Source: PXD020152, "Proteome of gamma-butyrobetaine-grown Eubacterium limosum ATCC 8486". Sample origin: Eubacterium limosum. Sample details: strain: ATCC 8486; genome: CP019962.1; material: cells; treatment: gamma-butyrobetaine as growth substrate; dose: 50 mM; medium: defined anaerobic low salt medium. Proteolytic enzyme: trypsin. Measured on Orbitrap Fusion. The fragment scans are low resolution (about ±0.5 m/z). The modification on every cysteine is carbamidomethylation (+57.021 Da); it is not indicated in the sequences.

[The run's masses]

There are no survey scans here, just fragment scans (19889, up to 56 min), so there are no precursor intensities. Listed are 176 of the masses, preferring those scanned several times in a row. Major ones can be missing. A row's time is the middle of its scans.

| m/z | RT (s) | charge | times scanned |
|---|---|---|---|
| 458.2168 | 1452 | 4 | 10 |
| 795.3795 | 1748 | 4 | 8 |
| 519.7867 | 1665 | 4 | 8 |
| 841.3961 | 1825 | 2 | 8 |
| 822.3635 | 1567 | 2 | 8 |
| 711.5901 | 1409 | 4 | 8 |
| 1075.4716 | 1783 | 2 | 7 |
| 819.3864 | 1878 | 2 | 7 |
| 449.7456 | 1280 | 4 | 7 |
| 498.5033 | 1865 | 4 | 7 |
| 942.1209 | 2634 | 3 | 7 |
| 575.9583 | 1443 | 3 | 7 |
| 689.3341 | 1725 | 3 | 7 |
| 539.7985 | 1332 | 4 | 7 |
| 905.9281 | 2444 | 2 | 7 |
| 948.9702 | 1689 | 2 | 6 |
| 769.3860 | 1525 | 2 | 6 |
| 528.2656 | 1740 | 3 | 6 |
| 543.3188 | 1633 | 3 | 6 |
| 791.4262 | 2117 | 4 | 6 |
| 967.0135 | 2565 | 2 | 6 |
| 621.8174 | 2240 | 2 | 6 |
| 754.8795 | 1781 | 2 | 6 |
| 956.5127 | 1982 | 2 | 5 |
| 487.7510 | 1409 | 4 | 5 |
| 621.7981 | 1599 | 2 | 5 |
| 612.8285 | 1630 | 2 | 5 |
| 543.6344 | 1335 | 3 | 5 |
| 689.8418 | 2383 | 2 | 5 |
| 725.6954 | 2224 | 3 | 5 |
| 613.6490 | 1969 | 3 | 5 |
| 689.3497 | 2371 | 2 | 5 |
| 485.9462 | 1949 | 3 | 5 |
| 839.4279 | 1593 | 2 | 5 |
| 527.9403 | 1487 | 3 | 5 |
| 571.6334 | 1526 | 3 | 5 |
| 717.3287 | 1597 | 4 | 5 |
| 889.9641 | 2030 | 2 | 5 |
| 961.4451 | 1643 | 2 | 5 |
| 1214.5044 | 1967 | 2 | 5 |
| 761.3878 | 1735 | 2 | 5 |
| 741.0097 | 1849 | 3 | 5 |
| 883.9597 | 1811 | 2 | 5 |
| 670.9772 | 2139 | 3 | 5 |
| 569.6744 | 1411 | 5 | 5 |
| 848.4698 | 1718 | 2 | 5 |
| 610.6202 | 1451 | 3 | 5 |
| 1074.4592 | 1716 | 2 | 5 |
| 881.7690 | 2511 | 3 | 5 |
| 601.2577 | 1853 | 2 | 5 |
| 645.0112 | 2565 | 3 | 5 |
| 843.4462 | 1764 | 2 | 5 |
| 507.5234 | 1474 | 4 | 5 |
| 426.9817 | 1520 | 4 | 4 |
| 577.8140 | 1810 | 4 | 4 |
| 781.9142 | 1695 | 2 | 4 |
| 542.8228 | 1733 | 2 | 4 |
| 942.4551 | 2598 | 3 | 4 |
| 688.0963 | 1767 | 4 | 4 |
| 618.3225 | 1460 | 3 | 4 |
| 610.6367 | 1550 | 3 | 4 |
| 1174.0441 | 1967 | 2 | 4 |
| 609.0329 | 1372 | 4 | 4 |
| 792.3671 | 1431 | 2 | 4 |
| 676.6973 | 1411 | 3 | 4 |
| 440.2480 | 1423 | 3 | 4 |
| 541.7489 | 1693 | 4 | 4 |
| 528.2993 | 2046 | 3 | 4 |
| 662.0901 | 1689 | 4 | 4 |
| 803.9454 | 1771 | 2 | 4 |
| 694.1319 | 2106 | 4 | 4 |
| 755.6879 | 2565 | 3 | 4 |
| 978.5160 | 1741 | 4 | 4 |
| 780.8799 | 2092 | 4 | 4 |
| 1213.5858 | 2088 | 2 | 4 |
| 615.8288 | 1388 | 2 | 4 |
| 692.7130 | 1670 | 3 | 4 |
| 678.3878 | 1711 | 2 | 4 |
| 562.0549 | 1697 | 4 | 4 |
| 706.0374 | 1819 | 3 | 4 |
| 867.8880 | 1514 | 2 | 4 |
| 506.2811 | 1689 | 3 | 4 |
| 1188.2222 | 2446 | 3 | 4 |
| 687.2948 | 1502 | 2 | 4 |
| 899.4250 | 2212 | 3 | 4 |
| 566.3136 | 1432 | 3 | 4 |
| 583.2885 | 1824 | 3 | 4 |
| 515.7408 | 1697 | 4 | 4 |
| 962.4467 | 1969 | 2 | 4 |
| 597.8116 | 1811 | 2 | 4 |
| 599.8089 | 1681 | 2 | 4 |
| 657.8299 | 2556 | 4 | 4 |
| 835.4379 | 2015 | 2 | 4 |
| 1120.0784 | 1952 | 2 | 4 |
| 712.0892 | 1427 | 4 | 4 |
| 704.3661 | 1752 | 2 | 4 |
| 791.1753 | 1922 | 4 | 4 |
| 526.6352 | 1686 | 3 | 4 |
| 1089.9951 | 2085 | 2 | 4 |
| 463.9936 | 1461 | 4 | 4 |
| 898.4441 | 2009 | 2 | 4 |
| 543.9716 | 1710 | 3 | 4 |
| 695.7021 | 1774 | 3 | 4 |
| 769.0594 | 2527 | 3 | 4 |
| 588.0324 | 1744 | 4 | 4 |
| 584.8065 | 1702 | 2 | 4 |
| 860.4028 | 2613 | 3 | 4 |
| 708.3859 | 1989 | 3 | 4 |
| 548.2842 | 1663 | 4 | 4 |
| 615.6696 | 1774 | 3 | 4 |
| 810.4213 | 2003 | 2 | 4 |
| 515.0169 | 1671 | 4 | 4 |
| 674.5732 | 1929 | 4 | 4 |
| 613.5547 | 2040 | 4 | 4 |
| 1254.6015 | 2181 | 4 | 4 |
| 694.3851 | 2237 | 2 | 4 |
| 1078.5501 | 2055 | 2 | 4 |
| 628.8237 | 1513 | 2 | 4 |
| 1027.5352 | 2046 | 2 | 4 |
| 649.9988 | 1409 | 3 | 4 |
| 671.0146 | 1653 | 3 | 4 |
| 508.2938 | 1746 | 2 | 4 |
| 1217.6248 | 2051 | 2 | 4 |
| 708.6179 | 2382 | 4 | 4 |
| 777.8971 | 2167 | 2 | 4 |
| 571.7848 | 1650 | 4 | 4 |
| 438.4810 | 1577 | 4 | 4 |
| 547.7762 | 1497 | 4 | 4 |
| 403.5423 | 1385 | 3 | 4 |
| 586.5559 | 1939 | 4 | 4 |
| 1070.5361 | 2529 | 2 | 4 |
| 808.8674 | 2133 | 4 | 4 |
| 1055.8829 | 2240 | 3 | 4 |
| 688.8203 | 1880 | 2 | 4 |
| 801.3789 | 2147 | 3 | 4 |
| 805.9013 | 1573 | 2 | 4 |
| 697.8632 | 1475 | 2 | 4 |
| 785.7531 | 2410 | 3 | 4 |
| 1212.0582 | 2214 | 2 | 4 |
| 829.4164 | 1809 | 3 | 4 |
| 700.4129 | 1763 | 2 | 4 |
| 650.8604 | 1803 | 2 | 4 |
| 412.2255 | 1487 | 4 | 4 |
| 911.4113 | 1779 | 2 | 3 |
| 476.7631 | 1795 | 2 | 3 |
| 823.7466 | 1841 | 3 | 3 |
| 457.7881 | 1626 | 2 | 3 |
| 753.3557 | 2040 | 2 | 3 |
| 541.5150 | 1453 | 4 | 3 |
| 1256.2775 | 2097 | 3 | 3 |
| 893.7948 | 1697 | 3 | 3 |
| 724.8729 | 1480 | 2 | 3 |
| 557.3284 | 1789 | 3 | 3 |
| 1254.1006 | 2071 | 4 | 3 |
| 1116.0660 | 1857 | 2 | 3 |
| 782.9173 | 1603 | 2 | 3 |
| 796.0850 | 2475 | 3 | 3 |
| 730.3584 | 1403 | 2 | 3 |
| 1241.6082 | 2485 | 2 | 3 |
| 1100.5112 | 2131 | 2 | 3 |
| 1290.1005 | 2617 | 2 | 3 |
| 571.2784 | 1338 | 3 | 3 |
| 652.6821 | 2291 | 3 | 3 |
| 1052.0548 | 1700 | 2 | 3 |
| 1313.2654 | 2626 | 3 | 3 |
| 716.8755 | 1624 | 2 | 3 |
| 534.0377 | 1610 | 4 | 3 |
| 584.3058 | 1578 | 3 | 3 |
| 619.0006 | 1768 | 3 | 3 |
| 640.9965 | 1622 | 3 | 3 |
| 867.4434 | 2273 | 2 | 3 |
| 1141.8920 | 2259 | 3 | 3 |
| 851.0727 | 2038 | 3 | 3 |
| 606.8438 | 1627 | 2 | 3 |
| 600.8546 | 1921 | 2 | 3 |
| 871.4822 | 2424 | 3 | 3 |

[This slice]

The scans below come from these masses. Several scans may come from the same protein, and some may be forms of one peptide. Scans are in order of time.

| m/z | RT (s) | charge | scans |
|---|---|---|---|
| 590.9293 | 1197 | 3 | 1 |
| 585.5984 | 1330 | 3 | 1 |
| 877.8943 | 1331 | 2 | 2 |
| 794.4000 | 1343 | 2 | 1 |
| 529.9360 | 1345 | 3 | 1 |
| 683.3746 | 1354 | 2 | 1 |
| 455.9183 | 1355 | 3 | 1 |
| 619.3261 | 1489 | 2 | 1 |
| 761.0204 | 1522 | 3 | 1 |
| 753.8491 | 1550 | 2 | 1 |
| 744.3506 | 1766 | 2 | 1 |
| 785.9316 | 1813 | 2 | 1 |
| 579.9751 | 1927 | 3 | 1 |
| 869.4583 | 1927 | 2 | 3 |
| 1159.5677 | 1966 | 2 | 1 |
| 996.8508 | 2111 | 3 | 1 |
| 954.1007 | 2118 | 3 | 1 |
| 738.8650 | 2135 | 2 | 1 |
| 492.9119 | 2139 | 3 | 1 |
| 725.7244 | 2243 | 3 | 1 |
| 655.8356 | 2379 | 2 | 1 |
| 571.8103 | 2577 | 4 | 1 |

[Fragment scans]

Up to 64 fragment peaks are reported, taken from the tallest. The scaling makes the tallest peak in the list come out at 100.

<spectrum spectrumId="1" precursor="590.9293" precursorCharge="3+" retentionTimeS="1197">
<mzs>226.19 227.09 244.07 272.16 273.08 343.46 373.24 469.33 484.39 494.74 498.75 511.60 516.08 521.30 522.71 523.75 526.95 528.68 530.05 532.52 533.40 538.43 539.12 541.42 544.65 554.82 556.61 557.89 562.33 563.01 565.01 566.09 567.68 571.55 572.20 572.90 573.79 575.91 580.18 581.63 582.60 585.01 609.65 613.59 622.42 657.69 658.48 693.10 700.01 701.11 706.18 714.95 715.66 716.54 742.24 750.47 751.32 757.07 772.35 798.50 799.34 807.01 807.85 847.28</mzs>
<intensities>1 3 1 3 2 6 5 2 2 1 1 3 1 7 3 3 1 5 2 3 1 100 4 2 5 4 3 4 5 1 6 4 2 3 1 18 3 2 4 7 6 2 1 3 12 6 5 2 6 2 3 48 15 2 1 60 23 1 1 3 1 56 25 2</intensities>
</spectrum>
Fragment assignments:
y10++ 622.42
y12++ +NA 714.95
y13++ +A 750.47
y14++ +L 807.01
y14+++ 538.43
b4 343.46
b6 +NA 528.68
b7 +E 657.69
b13++ 700.01
Best hit: SALANAENNHNM[Oxidation]DPEK
Match confidence: 90%

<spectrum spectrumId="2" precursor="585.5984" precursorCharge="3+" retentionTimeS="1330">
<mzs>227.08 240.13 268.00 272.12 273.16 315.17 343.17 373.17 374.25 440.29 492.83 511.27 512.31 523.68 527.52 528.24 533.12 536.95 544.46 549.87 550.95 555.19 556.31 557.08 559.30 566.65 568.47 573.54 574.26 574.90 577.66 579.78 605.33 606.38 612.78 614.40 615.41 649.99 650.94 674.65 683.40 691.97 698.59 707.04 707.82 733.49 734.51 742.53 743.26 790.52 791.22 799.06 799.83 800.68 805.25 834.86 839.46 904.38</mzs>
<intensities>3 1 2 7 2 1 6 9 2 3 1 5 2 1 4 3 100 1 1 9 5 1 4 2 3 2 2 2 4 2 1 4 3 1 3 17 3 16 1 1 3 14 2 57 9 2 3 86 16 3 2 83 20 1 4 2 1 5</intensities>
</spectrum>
Against scan 1, the neutral mass is about 15.99 Da lighter. The peaks in common include scan 1's b4 and b6. Shifted by that mass, divided by the ion's charge: scan 1's b13++ to 691.97, y10++ to 614.40, y12++ to 707.04, y13++ to 742.53, y14++ to 799.06.
Fragment assignments:
y3 +PEK 373.17
y9++ 549.87
y10++ +E 614.40
y11++ +A 649.99
y12++ +N 707.04
y13++ +A 742.53
y14++ +L 799.06
y14+++ 533.12
b3 +SAL 272.12
b4 +A 343.17
b6 +NA 528.24
b13++ 691.97
b6-NH3 511.27
y3 isotope 374.25
b6-NH3 isotope 512.31
Best hit: SALANAENNHNMDPEK
Match confidence: 99%

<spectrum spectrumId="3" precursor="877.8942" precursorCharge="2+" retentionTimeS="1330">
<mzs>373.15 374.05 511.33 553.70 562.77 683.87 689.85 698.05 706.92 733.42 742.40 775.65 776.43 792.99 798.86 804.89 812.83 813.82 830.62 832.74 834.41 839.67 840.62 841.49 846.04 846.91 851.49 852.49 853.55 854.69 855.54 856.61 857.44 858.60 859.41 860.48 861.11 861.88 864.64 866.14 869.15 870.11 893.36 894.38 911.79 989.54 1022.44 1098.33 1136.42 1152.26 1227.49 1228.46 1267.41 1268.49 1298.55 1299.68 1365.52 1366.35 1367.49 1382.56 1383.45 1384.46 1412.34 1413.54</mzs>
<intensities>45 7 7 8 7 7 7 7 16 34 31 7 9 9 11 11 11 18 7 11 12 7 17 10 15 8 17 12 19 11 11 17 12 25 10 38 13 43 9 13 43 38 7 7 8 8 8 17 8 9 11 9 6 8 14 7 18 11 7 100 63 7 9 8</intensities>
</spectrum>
The same neutral mass as scan 2, in a different charge state and at about the same time. Shared peaks include that scan's y3, y12++, y13++ and y14++.
Fragment assignments:
y3 +PEK 373.15
y6 +NMD 733.42
y9 +NNH 1098.33
y10 +E 1227.49
y11 +A 1298.55
y12 +N 1412.34
y12++ 706.92
y13++ +A 742.40
y14++ +L 798.86
y15++ +A 834.41
b10 1022.44
b11 +N 1136.42
b12 +M 1267.41
b13 +D 1382.56
b15++ +PE 804.89
b6-NH3 511.33
b13-NH3 1365.52
precursor-H2O++ 869.15
y3 isotope 374.05
y10 isotope 1228.46
y11 isotope 1299.68
b13-NH3 isotope 1366.35
b13 isotope 1383.45
y12 isotope 1413.54
Best hit: SALANAENNHNMDPEK
Match confidence: 99%

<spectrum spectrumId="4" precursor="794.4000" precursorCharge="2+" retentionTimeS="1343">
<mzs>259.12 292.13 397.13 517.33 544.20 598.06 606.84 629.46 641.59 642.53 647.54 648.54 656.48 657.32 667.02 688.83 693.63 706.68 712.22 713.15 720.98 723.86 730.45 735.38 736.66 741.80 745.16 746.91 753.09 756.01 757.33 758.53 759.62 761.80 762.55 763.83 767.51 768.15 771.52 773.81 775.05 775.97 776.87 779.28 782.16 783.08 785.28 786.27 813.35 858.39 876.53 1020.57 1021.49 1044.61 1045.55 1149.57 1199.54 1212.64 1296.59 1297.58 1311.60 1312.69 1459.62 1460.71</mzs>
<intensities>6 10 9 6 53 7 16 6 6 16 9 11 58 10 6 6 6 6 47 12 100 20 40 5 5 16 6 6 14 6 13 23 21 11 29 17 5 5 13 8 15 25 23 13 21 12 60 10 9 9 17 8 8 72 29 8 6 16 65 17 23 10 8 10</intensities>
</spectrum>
Fragment assignments:
y5 544.20
y7 +PA 712.22
y8 +T 813.35
y11 +KEE 1199.54
y12 +P 1296.59
y13 +Y 1459.62
y13++ 730.45
b2 +KY 292.13
b4 +PK 517.33
b7 +EET 876.53
b9 +PA 1044.61
b11 +PA 1212.64
b11++ 606.84
b12 +V 1311.60
b12++ 656.48
b13++ +E 720.98
y2-H2O 259.12
b5-NH3 629.46
b6-H2O 757.33
b7-H2O 858.39
precursor-H2O++ 785.28
y7 isotope 713.15
b9 isotope 1045.55
y12 isotope 1297.58
b12 isotope 1312.69
Best hit: KYPKEETPAPAVEE
Match confidence: 99%

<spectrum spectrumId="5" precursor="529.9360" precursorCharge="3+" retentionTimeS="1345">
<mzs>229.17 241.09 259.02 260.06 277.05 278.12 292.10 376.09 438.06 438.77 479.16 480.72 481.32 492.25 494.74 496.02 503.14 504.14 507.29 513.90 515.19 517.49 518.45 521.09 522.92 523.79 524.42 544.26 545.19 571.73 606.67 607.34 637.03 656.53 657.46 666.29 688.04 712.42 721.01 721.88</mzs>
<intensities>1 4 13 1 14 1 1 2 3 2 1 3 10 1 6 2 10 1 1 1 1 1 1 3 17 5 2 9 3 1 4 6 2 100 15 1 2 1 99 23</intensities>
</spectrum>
Same neutral mass as scan 4, at another charge and at about the same time. Shared peaks include scan 4's b11++, b12++, b13++ and y5.
Fragment assignments:
y2 +EE 277.05
y5 +PAV 544.26
b7++ 438.77
b9++ +PA 522.92
b11++ +PA 606.67
b12++ +V 656.53
b13++ +E 721.01
b13+++ 481.32
y2-H2O or b4++ 259.02
y5 isotope 545.19
Best hit: KYPKEETPAPAVEE
Match confidence: 99%

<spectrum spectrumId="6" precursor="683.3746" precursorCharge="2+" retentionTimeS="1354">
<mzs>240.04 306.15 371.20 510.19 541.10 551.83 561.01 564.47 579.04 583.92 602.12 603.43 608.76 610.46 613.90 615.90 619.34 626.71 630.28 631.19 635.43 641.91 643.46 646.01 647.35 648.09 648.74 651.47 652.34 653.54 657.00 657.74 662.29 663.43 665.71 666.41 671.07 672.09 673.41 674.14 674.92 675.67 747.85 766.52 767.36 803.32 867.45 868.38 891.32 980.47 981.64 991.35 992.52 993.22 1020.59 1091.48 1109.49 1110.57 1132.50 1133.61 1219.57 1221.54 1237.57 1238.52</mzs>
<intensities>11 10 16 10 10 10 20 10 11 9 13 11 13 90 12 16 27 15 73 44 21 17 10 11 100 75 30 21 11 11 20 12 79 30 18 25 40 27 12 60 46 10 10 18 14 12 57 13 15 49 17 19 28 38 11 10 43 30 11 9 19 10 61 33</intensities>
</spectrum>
Fragment assignments:
y5 603.43
y6 +Y 766.52
y7 +T 867.45
y8 +I 980.47
y9 +E 1109.49
y10 +Q 1237.57
y10++ 619.34
b7 891.32
b9 +QL 1132.50
b10 +S 1219.57
y9-H2O 1091.48
b2-NH3 240.04
b10++ or y10-H2O++ 610.46
precursor-H2O++ 674.14
y7 isotope 868.38
y8 isotope 981.64
y9 isotope 1110.57
b9 isotope 1133.61
y10 isotope 1238.52
Best hit: KQEITYQQLSK
Match confidence: 99%

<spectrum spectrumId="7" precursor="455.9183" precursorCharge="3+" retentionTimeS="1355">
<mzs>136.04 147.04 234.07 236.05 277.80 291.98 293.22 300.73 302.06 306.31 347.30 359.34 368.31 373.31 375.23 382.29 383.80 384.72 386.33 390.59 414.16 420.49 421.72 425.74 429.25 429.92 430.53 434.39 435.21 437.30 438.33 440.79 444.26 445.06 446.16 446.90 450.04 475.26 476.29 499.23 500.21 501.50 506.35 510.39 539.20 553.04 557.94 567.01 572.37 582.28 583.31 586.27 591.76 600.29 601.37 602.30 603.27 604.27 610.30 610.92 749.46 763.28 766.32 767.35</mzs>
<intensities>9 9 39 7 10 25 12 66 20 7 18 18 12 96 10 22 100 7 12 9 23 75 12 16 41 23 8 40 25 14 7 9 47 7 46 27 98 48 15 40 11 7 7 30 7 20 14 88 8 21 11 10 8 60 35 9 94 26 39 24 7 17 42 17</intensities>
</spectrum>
Fragment assignments:
y1 +K 147.04
y2 +S 234.07
y3 +L 347.30
y4 +Q 475.26
y5 +Q 603.27
y5++ 302.06
y6 +Y 766.32
y6++ 383.80
y7++ +T 434.39
b4 499.23
b5 +T 600.29
b5++ 300.73
b6 +Y 763.28
b6++ 382.29
b7++ +Q 446.16
b8++ +Q 510.39
b9++ +L 567.01
b10++ +S 610.30
y5-NH3 586.27
b5-H2O 582.28
b6-H2O++ 373.31
b7-H2O++ 437.30
precursor-H2O+++ 450.04
immonium Y 136.04
y4 isotope 476.29
b4 isotope 500.21
b5-H2O isotope 583.31
y5 isotope 604.27
y6 isotope 767.35
Best hit: KQEITYQQLSK
Match confidence: 99%

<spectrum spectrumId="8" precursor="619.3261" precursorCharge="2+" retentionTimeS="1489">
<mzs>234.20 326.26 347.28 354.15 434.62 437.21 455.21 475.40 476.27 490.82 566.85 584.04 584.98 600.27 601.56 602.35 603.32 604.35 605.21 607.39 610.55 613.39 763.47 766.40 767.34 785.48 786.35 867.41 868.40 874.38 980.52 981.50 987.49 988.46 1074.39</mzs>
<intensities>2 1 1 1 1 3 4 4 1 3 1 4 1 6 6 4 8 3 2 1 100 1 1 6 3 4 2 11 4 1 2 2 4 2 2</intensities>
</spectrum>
Relative to scan 7, the neutral mass is about 128.10 Da lighter. The peaks in common include that scan's y4, y5 and y6.
Fragment assignments:
y4 475.40
y5 +Q 603.32
y6 +Y 766.40
y7 +T 867.41
y8 +I 980.52
y8++ 490.82
b3-NH3 354.15
b4-NH3 455.21
b8-NH3 987.49
precursor-H2O++ 610.55
y4 isotope 476.27
y5 isotope 604.35
y6 isotope 767.34
y7 isotope 868.40
b8-NH3 isotope 988.46
Best hit: QEITYQQLSK
Match confidence: 99%

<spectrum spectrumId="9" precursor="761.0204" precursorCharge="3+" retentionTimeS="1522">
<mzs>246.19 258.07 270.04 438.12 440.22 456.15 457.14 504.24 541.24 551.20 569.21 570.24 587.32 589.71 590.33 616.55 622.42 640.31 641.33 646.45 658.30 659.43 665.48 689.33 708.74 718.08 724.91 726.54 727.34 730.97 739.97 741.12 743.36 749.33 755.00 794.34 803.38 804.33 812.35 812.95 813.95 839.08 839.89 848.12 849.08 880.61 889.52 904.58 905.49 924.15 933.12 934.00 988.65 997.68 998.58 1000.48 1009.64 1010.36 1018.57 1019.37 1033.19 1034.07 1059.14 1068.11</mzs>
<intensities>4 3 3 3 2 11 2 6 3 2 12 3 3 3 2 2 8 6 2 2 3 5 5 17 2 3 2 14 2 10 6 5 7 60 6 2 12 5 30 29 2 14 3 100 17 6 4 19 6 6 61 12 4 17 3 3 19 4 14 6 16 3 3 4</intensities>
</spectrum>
Fragment assignments:
y2 +VK 246.19
y4 +EE 504.24
y7 +PSD 803.38
y10++ +HHT 589.71
y11++ +L 646.45
y12++ +C 726.54
y14++ +TA 812.35
y15++ +A 848.12
y17++ +GL 933.12
y17+++ 622.42
y18++ +E 997.68
y19++ +A 1033.19
b6 587.32
b7 +A 658.30
b14++ 739.97
b17++ +PSD 889.52
b19++ +EE 1018.57
y15-H2O++ 839.08
b5-H2O 456.15
b6-H2O 569.21
b7-H2O 640.31
b14-H2O++ 730.97
b19-H2O++ 1009.64
y16++ or y8 904.58
b5-H2O isotope 457.14
b6-H2O isotope 570.24
b7-H2O isotope 641.33
y7 isotope 804.33
Best hit: ESAEGLATACLHHTPSDEEVK
Match confidence: 99%

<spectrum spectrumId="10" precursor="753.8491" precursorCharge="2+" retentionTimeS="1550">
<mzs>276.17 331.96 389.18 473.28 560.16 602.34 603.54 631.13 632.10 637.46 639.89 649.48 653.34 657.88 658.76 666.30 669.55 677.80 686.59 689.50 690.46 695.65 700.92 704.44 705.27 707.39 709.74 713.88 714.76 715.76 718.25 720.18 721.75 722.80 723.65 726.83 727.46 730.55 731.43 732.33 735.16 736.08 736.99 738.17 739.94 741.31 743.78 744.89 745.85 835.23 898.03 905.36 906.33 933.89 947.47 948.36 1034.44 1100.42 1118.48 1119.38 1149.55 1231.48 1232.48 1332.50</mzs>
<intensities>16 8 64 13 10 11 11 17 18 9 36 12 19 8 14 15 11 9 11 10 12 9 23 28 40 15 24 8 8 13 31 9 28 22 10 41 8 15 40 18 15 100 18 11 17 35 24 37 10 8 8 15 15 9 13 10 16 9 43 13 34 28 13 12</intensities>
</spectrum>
Fragment assignments:
y2 +TR 276.17
y3 +I 389.18
y5 +NV 602.34
y6 +E 731.43
y8 +SE 947.47
y9 +S 1034.44
y10 +D 1149.55
y11++ +E 639.89
b4 473.28
b5 +S 560.16
b8 +SEE 905.36
b10 +NV 1118.48
b11 +I 1231.48
b12 +T 1332.50
b10-H2O 1100.42
precursor-H2O++ 744.89
y6 isotope 732.33
y8 isotope 948.36
b10 isotope 1119.38
b11 isotope 1232.48
Best hit: DIEDSSEENVITR
Match confidence: 99%

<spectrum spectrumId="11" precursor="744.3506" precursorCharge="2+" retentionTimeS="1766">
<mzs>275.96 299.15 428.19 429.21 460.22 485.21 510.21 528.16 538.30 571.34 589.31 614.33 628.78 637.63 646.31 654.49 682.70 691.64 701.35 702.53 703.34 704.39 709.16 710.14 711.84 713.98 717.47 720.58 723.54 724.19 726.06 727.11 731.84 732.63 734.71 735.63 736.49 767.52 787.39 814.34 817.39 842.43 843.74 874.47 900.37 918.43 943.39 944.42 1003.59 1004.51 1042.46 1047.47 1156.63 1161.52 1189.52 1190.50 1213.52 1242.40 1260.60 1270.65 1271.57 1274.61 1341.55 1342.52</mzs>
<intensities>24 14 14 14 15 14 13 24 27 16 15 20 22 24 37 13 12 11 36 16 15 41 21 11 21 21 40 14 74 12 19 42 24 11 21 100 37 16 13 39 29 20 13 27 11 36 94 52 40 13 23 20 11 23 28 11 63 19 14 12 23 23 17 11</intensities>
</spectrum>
Fragment assignments:
y4 538.30
y5 +Y 701.35
y6 +L 814.34
y7 +E 943.39
y8 +V 1042.46
y9 +N 1156.63
y10 +D 1271.57
b7 787.39
b10 +YYE 1242.40
b11 +V 1341.55
b4-H2O 428.19
b4-NH3 429.21
b5-NH3 528.16
precursor-H2O++ 735.63
y5 isotope 702.53
y7 isotope 944.42
b11 isotope 1342.52
Best hit: TN[Deamidated]DNVELYYEVK
Match confidence: 98%

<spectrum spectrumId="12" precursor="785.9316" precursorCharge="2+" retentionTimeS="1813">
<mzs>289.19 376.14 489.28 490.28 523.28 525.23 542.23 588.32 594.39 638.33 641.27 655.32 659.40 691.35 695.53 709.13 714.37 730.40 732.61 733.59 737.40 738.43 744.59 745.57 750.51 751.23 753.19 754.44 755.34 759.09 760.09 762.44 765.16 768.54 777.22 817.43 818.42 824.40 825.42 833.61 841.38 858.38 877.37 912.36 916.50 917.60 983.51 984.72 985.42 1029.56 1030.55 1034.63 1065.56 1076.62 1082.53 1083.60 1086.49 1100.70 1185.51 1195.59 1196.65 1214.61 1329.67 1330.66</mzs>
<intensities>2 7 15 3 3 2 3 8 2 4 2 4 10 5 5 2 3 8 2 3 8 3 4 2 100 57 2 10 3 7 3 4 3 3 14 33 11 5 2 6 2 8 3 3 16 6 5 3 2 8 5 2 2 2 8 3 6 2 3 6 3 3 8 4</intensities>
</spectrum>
Fragment assignments:
y2 +NR 289.19
y3 +S 376.14
y4 +L 489.28
y5 +V 588.32
y6 +A 659.40
y7 +A 730.40
y8 +S 817.43
y9 +V 916.50
y10 +L 1029.56
y11 +A 1100.70
y12 +N 1214.61
y13 +D 1329.67
b5 542.23
b6 +L 655.32
b7 +V 754.44
b8 +S 841.38
b9 +A 912.36
b10 +A 983.51
b11 +V 1082.53
b12 +L 1195.59
y6-H2O 641.27
b5-NH3 525.23
b6-NH3 638.33
b7-NH3 737.40
b8-NH3 824.40
b11-NH3 1065.56
precursor-H2O++ 777.22
y4 isotope 490.28
b7-NH3 isotope 738.43
b7 isotope 755.34
y8 isotope 818.42
b8-NH3 isotope 825.42
y9 isotope 917.60
y10 isotope 1030.55
y13 isotope 1330.66
Best hit: IQDNALVSAAVLSNR
Match confidence: 99%

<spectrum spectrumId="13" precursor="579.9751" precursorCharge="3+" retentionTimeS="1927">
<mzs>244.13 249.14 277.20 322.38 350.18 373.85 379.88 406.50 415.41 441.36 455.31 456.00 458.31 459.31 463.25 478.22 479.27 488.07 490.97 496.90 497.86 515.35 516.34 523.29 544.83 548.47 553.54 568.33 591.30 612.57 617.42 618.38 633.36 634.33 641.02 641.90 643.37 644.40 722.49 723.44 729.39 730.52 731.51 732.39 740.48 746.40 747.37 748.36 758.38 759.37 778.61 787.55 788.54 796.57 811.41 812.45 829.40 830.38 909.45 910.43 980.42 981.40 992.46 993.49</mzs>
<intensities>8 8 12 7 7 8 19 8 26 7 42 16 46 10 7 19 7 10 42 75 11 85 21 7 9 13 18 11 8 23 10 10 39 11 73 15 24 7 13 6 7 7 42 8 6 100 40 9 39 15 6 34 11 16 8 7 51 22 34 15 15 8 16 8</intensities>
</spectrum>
Fragment assignments:
y4 458.31
y5 +G 515.35
y6 +Q 643.37
y6++ 322.38
y7 +D 758.38
y7++ 379.88
y8 +A 829.40
y8++ 415.41
y9 +Y 992.46
y9++ 496.90
y10++ +I 553.54
y11++ +Q 617.42
y13++ +ID 731.51
b2 +LY 277.20
b5 +IDQ 633.36
b6 +I 746.40
b6++ 373.85
b7 +Y 909.45
b7++ 455.31
b8 +A 980.42
b8++ 490.97
b9++ +D 548.47
b10++ +Q 612.57
b11++ +G 641.02
b14++ +PTL 796.57
y4-NH3 441.36
y8-H2O 811.41
y13-H2O++ 722.49
b6-NH3 729.39
b14-H2O++ 787.55
a2 249.14
y4 isotope 459.31
y5 isotope 516.34
b5 isotope 634.33
y6 isotope 644.40
b6 isotope 747.37
y7 isotope 759.37
y8 isotope 830.38
b7 isotope 910.43
b8 isotope 981.40
y9 isotope 993.49
Best hit: LYIDQIYADQGPTLK
Match confidence: 99%

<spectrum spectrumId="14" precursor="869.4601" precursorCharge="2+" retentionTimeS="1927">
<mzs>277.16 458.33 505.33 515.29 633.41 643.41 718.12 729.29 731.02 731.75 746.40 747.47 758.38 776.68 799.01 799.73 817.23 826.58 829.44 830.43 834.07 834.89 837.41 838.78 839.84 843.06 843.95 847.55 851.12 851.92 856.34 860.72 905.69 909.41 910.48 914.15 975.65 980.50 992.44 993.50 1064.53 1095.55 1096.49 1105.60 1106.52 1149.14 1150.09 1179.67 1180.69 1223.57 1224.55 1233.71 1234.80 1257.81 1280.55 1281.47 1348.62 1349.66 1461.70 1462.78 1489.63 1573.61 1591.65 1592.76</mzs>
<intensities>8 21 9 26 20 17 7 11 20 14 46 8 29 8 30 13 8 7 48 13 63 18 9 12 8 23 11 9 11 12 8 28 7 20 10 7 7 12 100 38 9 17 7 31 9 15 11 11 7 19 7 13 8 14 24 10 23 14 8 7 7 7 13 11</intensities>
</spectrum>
The same neutral mass as scan 13, in a different charge state and at about the same time. The peaks in common include that scan's b7, b8, y4, y5, y6, y7, y8 and y9.
Fragment assignments:
y4 458.33
y5 +G 515.29
y6 +Q 643.41
y7 +D 758.38
y8 +A 829.44
y9 +Y 992.44
y10 +I 1105.60
y11 +Q 1233.71
y12 +D 1348.62
b2 +LY 277.16
b4 +ID 505.33
b5 +Q 633.41
b6 +I 746.40
b7 +Y 909.41
b8 +A 980.50
b9 +D 1095.55
b10 +Q 1223.57
b11 +G 1280.55
b14 +PTL 1591.65
b6-NH3 729.29
precursor-H2O++ 860.72
b6 isotope 747.47
y8 isotope 830.43
b7 isotope 910.48
y9 isotope 993.50
b9 isotope 1096.49
y10 isotope 1106.52
b10 isotope 1224.55
y11 isotope 1234.80
b11 isotope 1281.47
y12 isotope 1349.66
b14 isotope 1592.76
Best hit: LYIDQIYADQGPTLK
Match confidence: 99%

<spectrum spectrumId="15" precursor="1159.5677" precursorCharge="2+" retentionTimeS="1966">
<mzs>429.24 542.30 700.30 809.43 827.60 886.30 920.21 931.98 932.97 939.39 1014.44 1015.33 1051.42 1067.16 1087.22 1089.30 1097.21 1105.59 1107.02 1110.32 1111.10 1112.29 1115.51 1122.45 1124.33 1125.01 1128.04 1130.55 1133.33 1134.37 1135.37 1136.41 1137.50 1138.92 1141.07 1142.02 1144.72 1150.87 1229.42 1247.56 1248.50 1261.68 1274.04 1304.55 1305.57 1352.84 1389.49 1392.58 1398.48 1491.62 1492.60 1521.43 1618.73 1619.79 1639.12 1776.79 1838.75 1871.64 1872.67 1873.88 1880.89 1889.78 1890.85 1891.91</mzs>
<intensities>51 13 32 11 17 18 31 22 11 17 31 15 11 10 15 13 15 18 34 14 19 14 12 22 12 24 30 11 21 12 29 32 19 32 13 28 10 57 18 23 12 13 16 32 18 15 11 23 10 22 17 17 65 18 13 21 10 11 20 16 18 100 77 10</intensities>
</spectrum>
Fragment assignments:
y4 429.24
y5 +I 542.30
y12 1247.56
y13 +G 1304.55
y15 +WQ 1618.73
y17 +FD 1880.89
b6 700.30
b7 +W 886.30
b8 +Q 1014.44
b11 +GSA 1229.42
b12 +Y 1392.58
b13 +V 1491.62
b16 +GEV 1776.79
b17 +I 1889.78
y8-H2O 809.43
precursor-H2O++ 1150.87
b8 isotope 1015.33
y12 isotope 1248.50
y13 isotope 1305.57
b13 isotope 1492.60
y15 isotope 1619.79
b17 isotope 1890.85
Best hit: HSNVFDWQGSAYVGEVIPNAK
Match confidence: 99%

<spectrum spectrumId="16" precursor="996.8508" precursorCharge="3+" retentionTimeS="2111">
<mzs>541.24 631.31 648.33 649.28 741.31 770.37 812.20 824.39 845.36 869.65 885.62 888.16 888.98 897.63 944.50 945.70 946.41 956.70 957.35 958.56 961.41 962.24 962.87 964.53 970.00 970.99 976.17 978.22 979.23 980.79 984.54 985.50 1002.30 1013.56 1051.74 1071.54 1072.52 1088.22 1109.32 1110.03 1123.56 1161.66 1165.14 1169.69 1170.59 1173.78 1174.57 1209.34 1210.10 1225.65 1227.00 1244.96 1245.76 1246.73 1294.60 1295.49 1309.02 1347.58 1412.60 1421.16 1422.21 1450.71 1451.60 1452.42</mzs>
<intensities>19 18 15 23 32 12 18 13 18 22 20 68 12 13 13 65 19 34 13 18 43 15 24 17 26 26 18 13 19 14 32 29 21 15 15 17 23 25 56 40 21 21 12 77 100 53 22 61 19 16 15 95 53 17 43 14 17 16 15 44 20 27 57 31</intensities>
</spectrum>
Fragment assignments: -
Best hit: no peptide assigned

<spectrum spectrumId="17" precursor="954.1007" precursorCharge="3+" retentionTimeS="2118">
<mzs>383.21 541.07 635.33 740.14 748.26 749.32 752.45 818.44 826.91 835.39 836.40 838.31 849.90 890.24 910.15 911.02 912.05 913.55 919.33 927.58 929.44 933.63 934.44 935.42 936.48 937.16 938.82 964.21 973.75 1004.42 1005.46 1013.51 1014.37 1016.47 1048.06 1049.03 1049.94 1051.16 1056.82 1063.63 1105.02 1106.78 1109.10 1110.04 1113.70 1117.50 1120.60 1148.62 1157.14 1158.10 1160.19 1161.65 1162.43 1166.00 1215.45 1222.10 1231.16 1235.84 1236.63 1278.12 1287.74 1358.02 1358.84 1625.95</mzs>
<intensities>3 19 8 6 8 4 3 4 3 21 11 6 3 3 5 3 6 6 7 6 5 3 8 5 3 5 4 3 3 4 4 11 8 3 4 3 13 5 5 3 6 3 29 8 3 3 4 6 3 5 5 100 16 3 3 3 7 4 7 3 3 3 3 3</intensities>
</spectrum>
Fragment assignments:
y5 635.33
y6 +L 748.26
y7 +S 835.39
y9 +AV 1005.46
y10 +D 1120.60
y19++ 1049.94
y21++ +TI 1157.14
b19++ 1013.51
b21++ +SL 1113.70
y23-H2O++ 1278.12
b4-H2O 383.21
b22-H2O++ 1161.65
y8 or b9 934.44
y7 isotope 836.40
Best hit: GETIFTIDGDDAKDFDDAVSLNMNEK
Match confidence: 99%

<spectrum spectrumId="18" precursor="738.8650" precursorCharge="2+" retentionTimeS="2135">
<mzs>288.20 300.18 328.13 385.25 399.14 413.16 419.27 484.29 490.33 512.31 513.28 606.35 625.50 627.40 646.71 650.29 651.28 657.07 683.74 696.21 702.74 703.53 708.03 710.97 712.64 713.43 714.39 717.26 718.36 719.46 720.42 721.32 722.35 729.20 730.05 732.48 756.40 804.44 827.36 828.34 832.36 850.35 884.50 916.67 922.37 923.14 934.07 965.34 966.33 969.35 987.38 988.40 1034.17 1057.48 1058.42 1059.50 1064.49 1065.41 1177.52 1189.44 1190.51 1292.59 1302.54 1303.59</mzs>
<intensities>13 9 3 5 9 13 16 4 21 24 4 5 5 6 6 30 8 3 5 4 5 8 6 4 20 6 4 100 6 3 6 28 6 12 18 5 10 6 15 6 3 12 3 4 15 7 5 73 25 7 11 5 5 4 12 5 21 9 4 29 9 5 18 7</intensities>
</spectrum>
Fragment assignments:
y2 +IR 288.20
y3 +M 419.27
y4 +A 490.33
y5 +C 650.29
y6 +A 721.32
y7 +E 850.35
y8 +D 965.34
y9 +V 1064.49
y10 +L 1177.52
y11 +D 1292.59
y12++ +I 703.53
b3 +AID 300.18
b4 +L 413.16
b5 +V 512.31
b6 +D 627.40
b7 +E 756.40
b8 +A 827.36
b9 +C 987.38
b10 +A 1058.42
b11 +M 1189.44
b12 +I 1302.54
y7-H2O 832.36
b9-H2O 969.35
a4 385.25
a5 484.29
precursor-H2O++ 730.05
b5 isotope 513.28
y5 isotope 651.28
y6 isotope 722.35
b8 isotope 828.34
y8 isotope 966.33
b9 isotope 988.40
b10 isotope 1059.50
y9 isotope 1065.41
b11 isotope 1190.51
b12 isotope 1303.59
Best hit: AIDLVDEACAMIR
Match confidence: 99%

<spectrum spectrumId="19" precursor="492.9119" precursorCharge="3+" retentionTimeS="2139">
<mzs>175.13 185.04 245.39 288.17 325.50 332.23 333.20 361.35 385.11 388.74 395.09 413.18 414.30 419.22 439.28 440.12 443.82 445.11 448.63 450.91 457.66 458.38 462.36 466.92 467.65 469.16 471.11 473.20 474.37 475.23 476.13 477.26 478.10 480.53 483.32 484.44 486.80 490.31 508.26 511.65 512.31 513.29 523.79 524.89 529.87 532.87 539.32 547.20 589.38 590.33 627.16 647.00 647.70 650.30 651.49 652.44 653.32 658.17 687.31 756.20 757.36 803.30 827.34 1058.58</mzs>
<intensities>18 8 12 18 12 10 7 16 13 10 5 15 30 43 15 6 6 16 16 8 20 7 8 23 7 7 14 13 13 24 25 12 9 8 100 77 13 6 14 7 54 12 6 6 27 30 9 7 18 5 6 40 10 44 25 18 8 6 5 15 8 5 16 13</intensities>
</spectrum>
The same neutral mass as scan 18, in a different charge state and at about the same time. Recurring here: scan 18's b4, b5, b8, b10, y2, y3, y4 and y5.
Fragment assignments:
y1 +R 175.13
y2 +I 288.17
y3 +M 419.22
y4 +A 490.31
y5 +C 650.30
y6++ +A 361.35
y8++ +DE 483.32
y9++ +V 532.87
y10++ +L 589.38
y11++ +D 647.00
b2 +AI 185.04
b4 +DL 413.18
b5 +V 512.31
b8 +DEA 827.34
b8++ 414.30
b10 +CA 1058.58
b10++ 529.87
y4-NH3 473.20
y8-H2O++ 474.37
y9-H2O++ 523.79
b5 isotope 513.29
Best hit: AIDLVDEACAMIR
Match confidence: 99%

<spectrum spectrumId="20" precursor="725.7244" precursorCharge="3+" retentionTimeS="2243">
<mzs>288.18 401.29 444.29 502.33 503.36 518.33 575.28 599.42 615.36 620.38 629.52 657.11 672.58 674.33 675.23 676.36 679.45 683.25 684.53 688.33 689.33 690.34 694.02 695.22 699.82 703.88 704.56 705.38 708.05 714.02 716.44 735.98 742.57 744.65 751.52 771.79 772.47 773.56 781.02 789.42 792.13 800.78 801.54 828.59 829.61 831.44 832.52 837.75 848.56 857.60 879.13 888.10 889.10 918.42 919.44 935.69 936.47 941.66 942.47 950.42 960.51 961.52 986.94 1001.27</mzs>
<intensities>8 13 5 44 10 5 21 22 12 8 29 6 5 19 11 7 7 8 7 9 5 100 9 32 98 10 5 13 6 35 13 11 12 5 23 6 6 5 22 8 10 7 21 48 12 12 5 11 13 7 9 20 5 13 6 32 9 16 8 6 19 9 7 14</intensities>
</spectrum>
Fragment assignments:
y2 +LR 288.18
y3 +I 401.29
y4 +T 502.33
y5 +I 615.36
y6 +T 716.44
y7 +D 831.44
y8 +E 960.51
y11++ +PTV 629.52
y12++ +E 694.02
y13++ +D 751.52
y15++ +LV 857.60
y17++ +SV 950.42
b5 575.28
b6 +V 674.33
b7 +D 789.42
b8 +E 918.42
b14++ 781.02
b16++ +IT 888.10
b18++ +IL 1001.27
y15-H2O++ 848.56
y17-H2O++ 941.66
b4-H2O 444.29
b11-H2O++ 599.42
b14-H2O++ 771.79
b15-H2O++ 828.59
b16-H2O++ 879.13
b17-H2O++ 935.69
y4 isotope 503.36
b6 isotope 675.23
y7 isotope 832.52
b8 isotope 919.44
y8 isotope 961.52
Best hit: FQSVLVDEPTVEDTITILR
Match confidence: 99%

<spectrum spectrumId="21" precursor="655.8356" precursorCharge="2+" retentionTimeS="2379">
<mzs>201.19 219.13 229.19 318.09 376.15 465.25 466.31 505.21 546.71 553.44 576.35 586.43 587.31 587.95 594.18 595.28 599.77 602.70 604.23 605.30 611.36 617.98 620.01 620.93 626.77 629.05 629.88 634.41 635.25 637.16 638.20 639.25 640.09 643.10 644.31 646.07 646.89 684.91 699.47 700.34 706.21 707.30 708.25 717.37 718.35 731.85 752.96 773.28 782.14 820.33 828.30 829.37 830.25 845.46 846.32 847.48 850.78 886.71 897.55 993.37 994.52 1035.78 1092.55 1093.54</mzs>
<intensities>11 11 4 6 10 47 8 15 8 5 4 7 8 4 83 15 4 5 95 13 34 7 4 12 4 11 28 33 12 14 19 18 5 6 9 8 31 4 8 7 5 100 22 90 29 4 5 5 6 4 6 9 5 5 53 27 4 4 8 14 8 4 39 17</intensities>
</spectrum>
Fragment assignments:
y2 +EA 219.13
y3 +V 318.09
y4 +F 465.25
y5 +E 594.18
y6 +L 707.30
y7 +L 820.33
b5 604.23
b6 +L 717.37
b7 +E 846.32
b8 +F 993.37
b9 +V 1092.55
b5-NH3 587.31
b6-H2O 699.47
b7-H2O 828.30
b7-NH3 829.37
precursor-H2O++ 646.89
y4 isotope 466.31
y5 isotope 595.28
b5 isotope 605.30
y6 isotope 708.25
b6 isotope 718.35
b7-NH3 isotope 830.25
b7 isotope 847.48
b8 isotope 994.52
b9 isotope 1093.54
Best hit: FNQTLLEFVEA
Match confidence: 99%

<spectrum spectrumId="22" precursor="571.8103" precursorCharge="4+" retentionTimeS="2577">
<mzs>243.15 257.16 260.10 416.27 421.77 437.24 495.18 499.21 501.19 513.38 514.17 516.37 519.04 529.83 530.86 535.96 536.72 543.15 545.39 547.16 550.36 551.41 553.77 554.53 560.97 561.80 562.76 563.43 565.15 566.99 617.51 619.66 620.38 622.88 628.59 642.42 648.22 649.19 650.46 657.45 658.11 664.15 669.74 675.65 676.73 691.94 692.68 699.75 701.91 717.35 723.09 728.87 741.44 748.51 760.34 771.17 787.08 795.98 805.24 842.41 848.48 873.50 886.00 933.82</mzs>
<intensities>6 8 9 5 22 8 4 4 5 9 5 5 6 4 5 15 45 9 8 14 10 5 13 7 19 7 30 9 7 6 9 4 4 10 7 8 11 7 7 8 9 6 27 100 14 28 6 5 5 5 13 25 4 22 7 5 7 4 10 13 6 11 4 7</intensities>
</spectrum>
Fragment assignments: -
Best hit: no peptide assigned

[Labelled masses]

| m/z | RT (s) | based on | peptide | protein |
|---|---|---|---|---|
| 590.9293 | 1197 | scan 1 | SALANAENNHNM[Oxidation]DPEK | rplV |
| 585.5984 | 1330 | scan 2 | SALANAENNHNMDPEK | rplV |
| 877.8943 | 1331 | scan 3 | SALANAENNHNMDPEK | rplV |
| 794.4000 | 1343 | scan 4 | KYPKEETPAPAVEE | MFS transporter (A0AAC9QRQ8) |
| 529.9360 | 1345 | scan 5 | KYPKEETPAPAVEE | MFS transporter (A0AAC9QRQ8) |
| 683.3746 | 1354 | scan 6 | KQEITYQQLSK | MFS transporter (A0AAC9QRQ8) |
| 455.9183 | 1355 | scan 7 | KQEITYQQLSK | MFS transporter (A0AAC9QRQ8) |
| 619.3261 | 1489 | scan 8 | QEITYQQLSK | MFS transporter (A0AAC9QRQ8) |
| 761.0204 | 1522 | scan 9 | ESAEGLATACLHHTPSDEEVK | Alpha/beta hydrolase (A0AAC9QY62) |
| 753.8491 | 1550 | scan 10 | DIEDSSEENVITR | rnr |
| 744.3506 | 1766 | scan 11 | TN[Deamidated]DNVELYYEVK | Alpha/beta hydrolase (A0AAC9QY62) |
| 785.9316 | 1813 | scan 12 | IQDNALVSAAVLSNR | clpB |
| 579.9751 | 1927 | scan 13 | LYIDQIYADQGPTLK | rplV |
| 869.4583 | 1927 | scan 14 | LYIDQIYADQGPTLK | rplV |
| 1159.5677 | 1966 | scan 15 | HSNVFDWQGSAYVGEVIPNAK | Alpha/beta hydrolase (A0AAC9QY62) |
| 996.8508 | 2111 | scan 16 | unknown | - |
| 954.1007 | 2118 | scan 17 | GETIFTIDGDDAKDFDDAVSLNMNEK | rnr |
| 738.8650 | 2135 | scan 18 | AIDLVDEACAMIR | clpB |
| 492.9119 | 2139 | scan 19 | AIDLVDEACAMIR | clpB |
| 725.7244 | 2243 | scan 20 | FQSVLVDEPTVEDTITILR | clpB |
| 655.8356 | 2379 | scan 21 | FNQTLLEFVEA | Alpha/beta hydrolase (A0AAC9QY62) |
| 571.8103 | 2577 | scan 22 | unknown | - |

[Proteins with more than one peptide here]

- Scans 1, 2, 3, 13 and 14: 2 peptides of Large ribosomal subunit protein uL22 (rplV, A0A0U3FCC7). These scans cover residues 53-83 of its 114 residues.
- Scans 4, 5, 6, 7 and 8: 3 peptides of MFS transporter (B2M23_02250, A0AAC9QRQ8). These scans cover residues 3-13 and 417-430 of its 430 residues.
- Scans 9, 11, 15 and 21: 4 peptides of Alpha/beta hydrolase (B2M23_19705, A0AAC9QY62). These scans cover residues 6-17, 156-176, 220-240 and 259-269 of its 269 residues.
- Scans 10 and 17: 2 peptides of Ribonuclease R (rnr, A0AAC9W415). These scans cover residues 254-279 and 517-529 of its 717 residues.
- Scans 12, 18, 19 and 20: 3 peptides of Chaperone protein ClpB (clpB, A0ABT5UIP6). These scans cover residues 338-356, 370-384 and 395-407 of its 867 residues.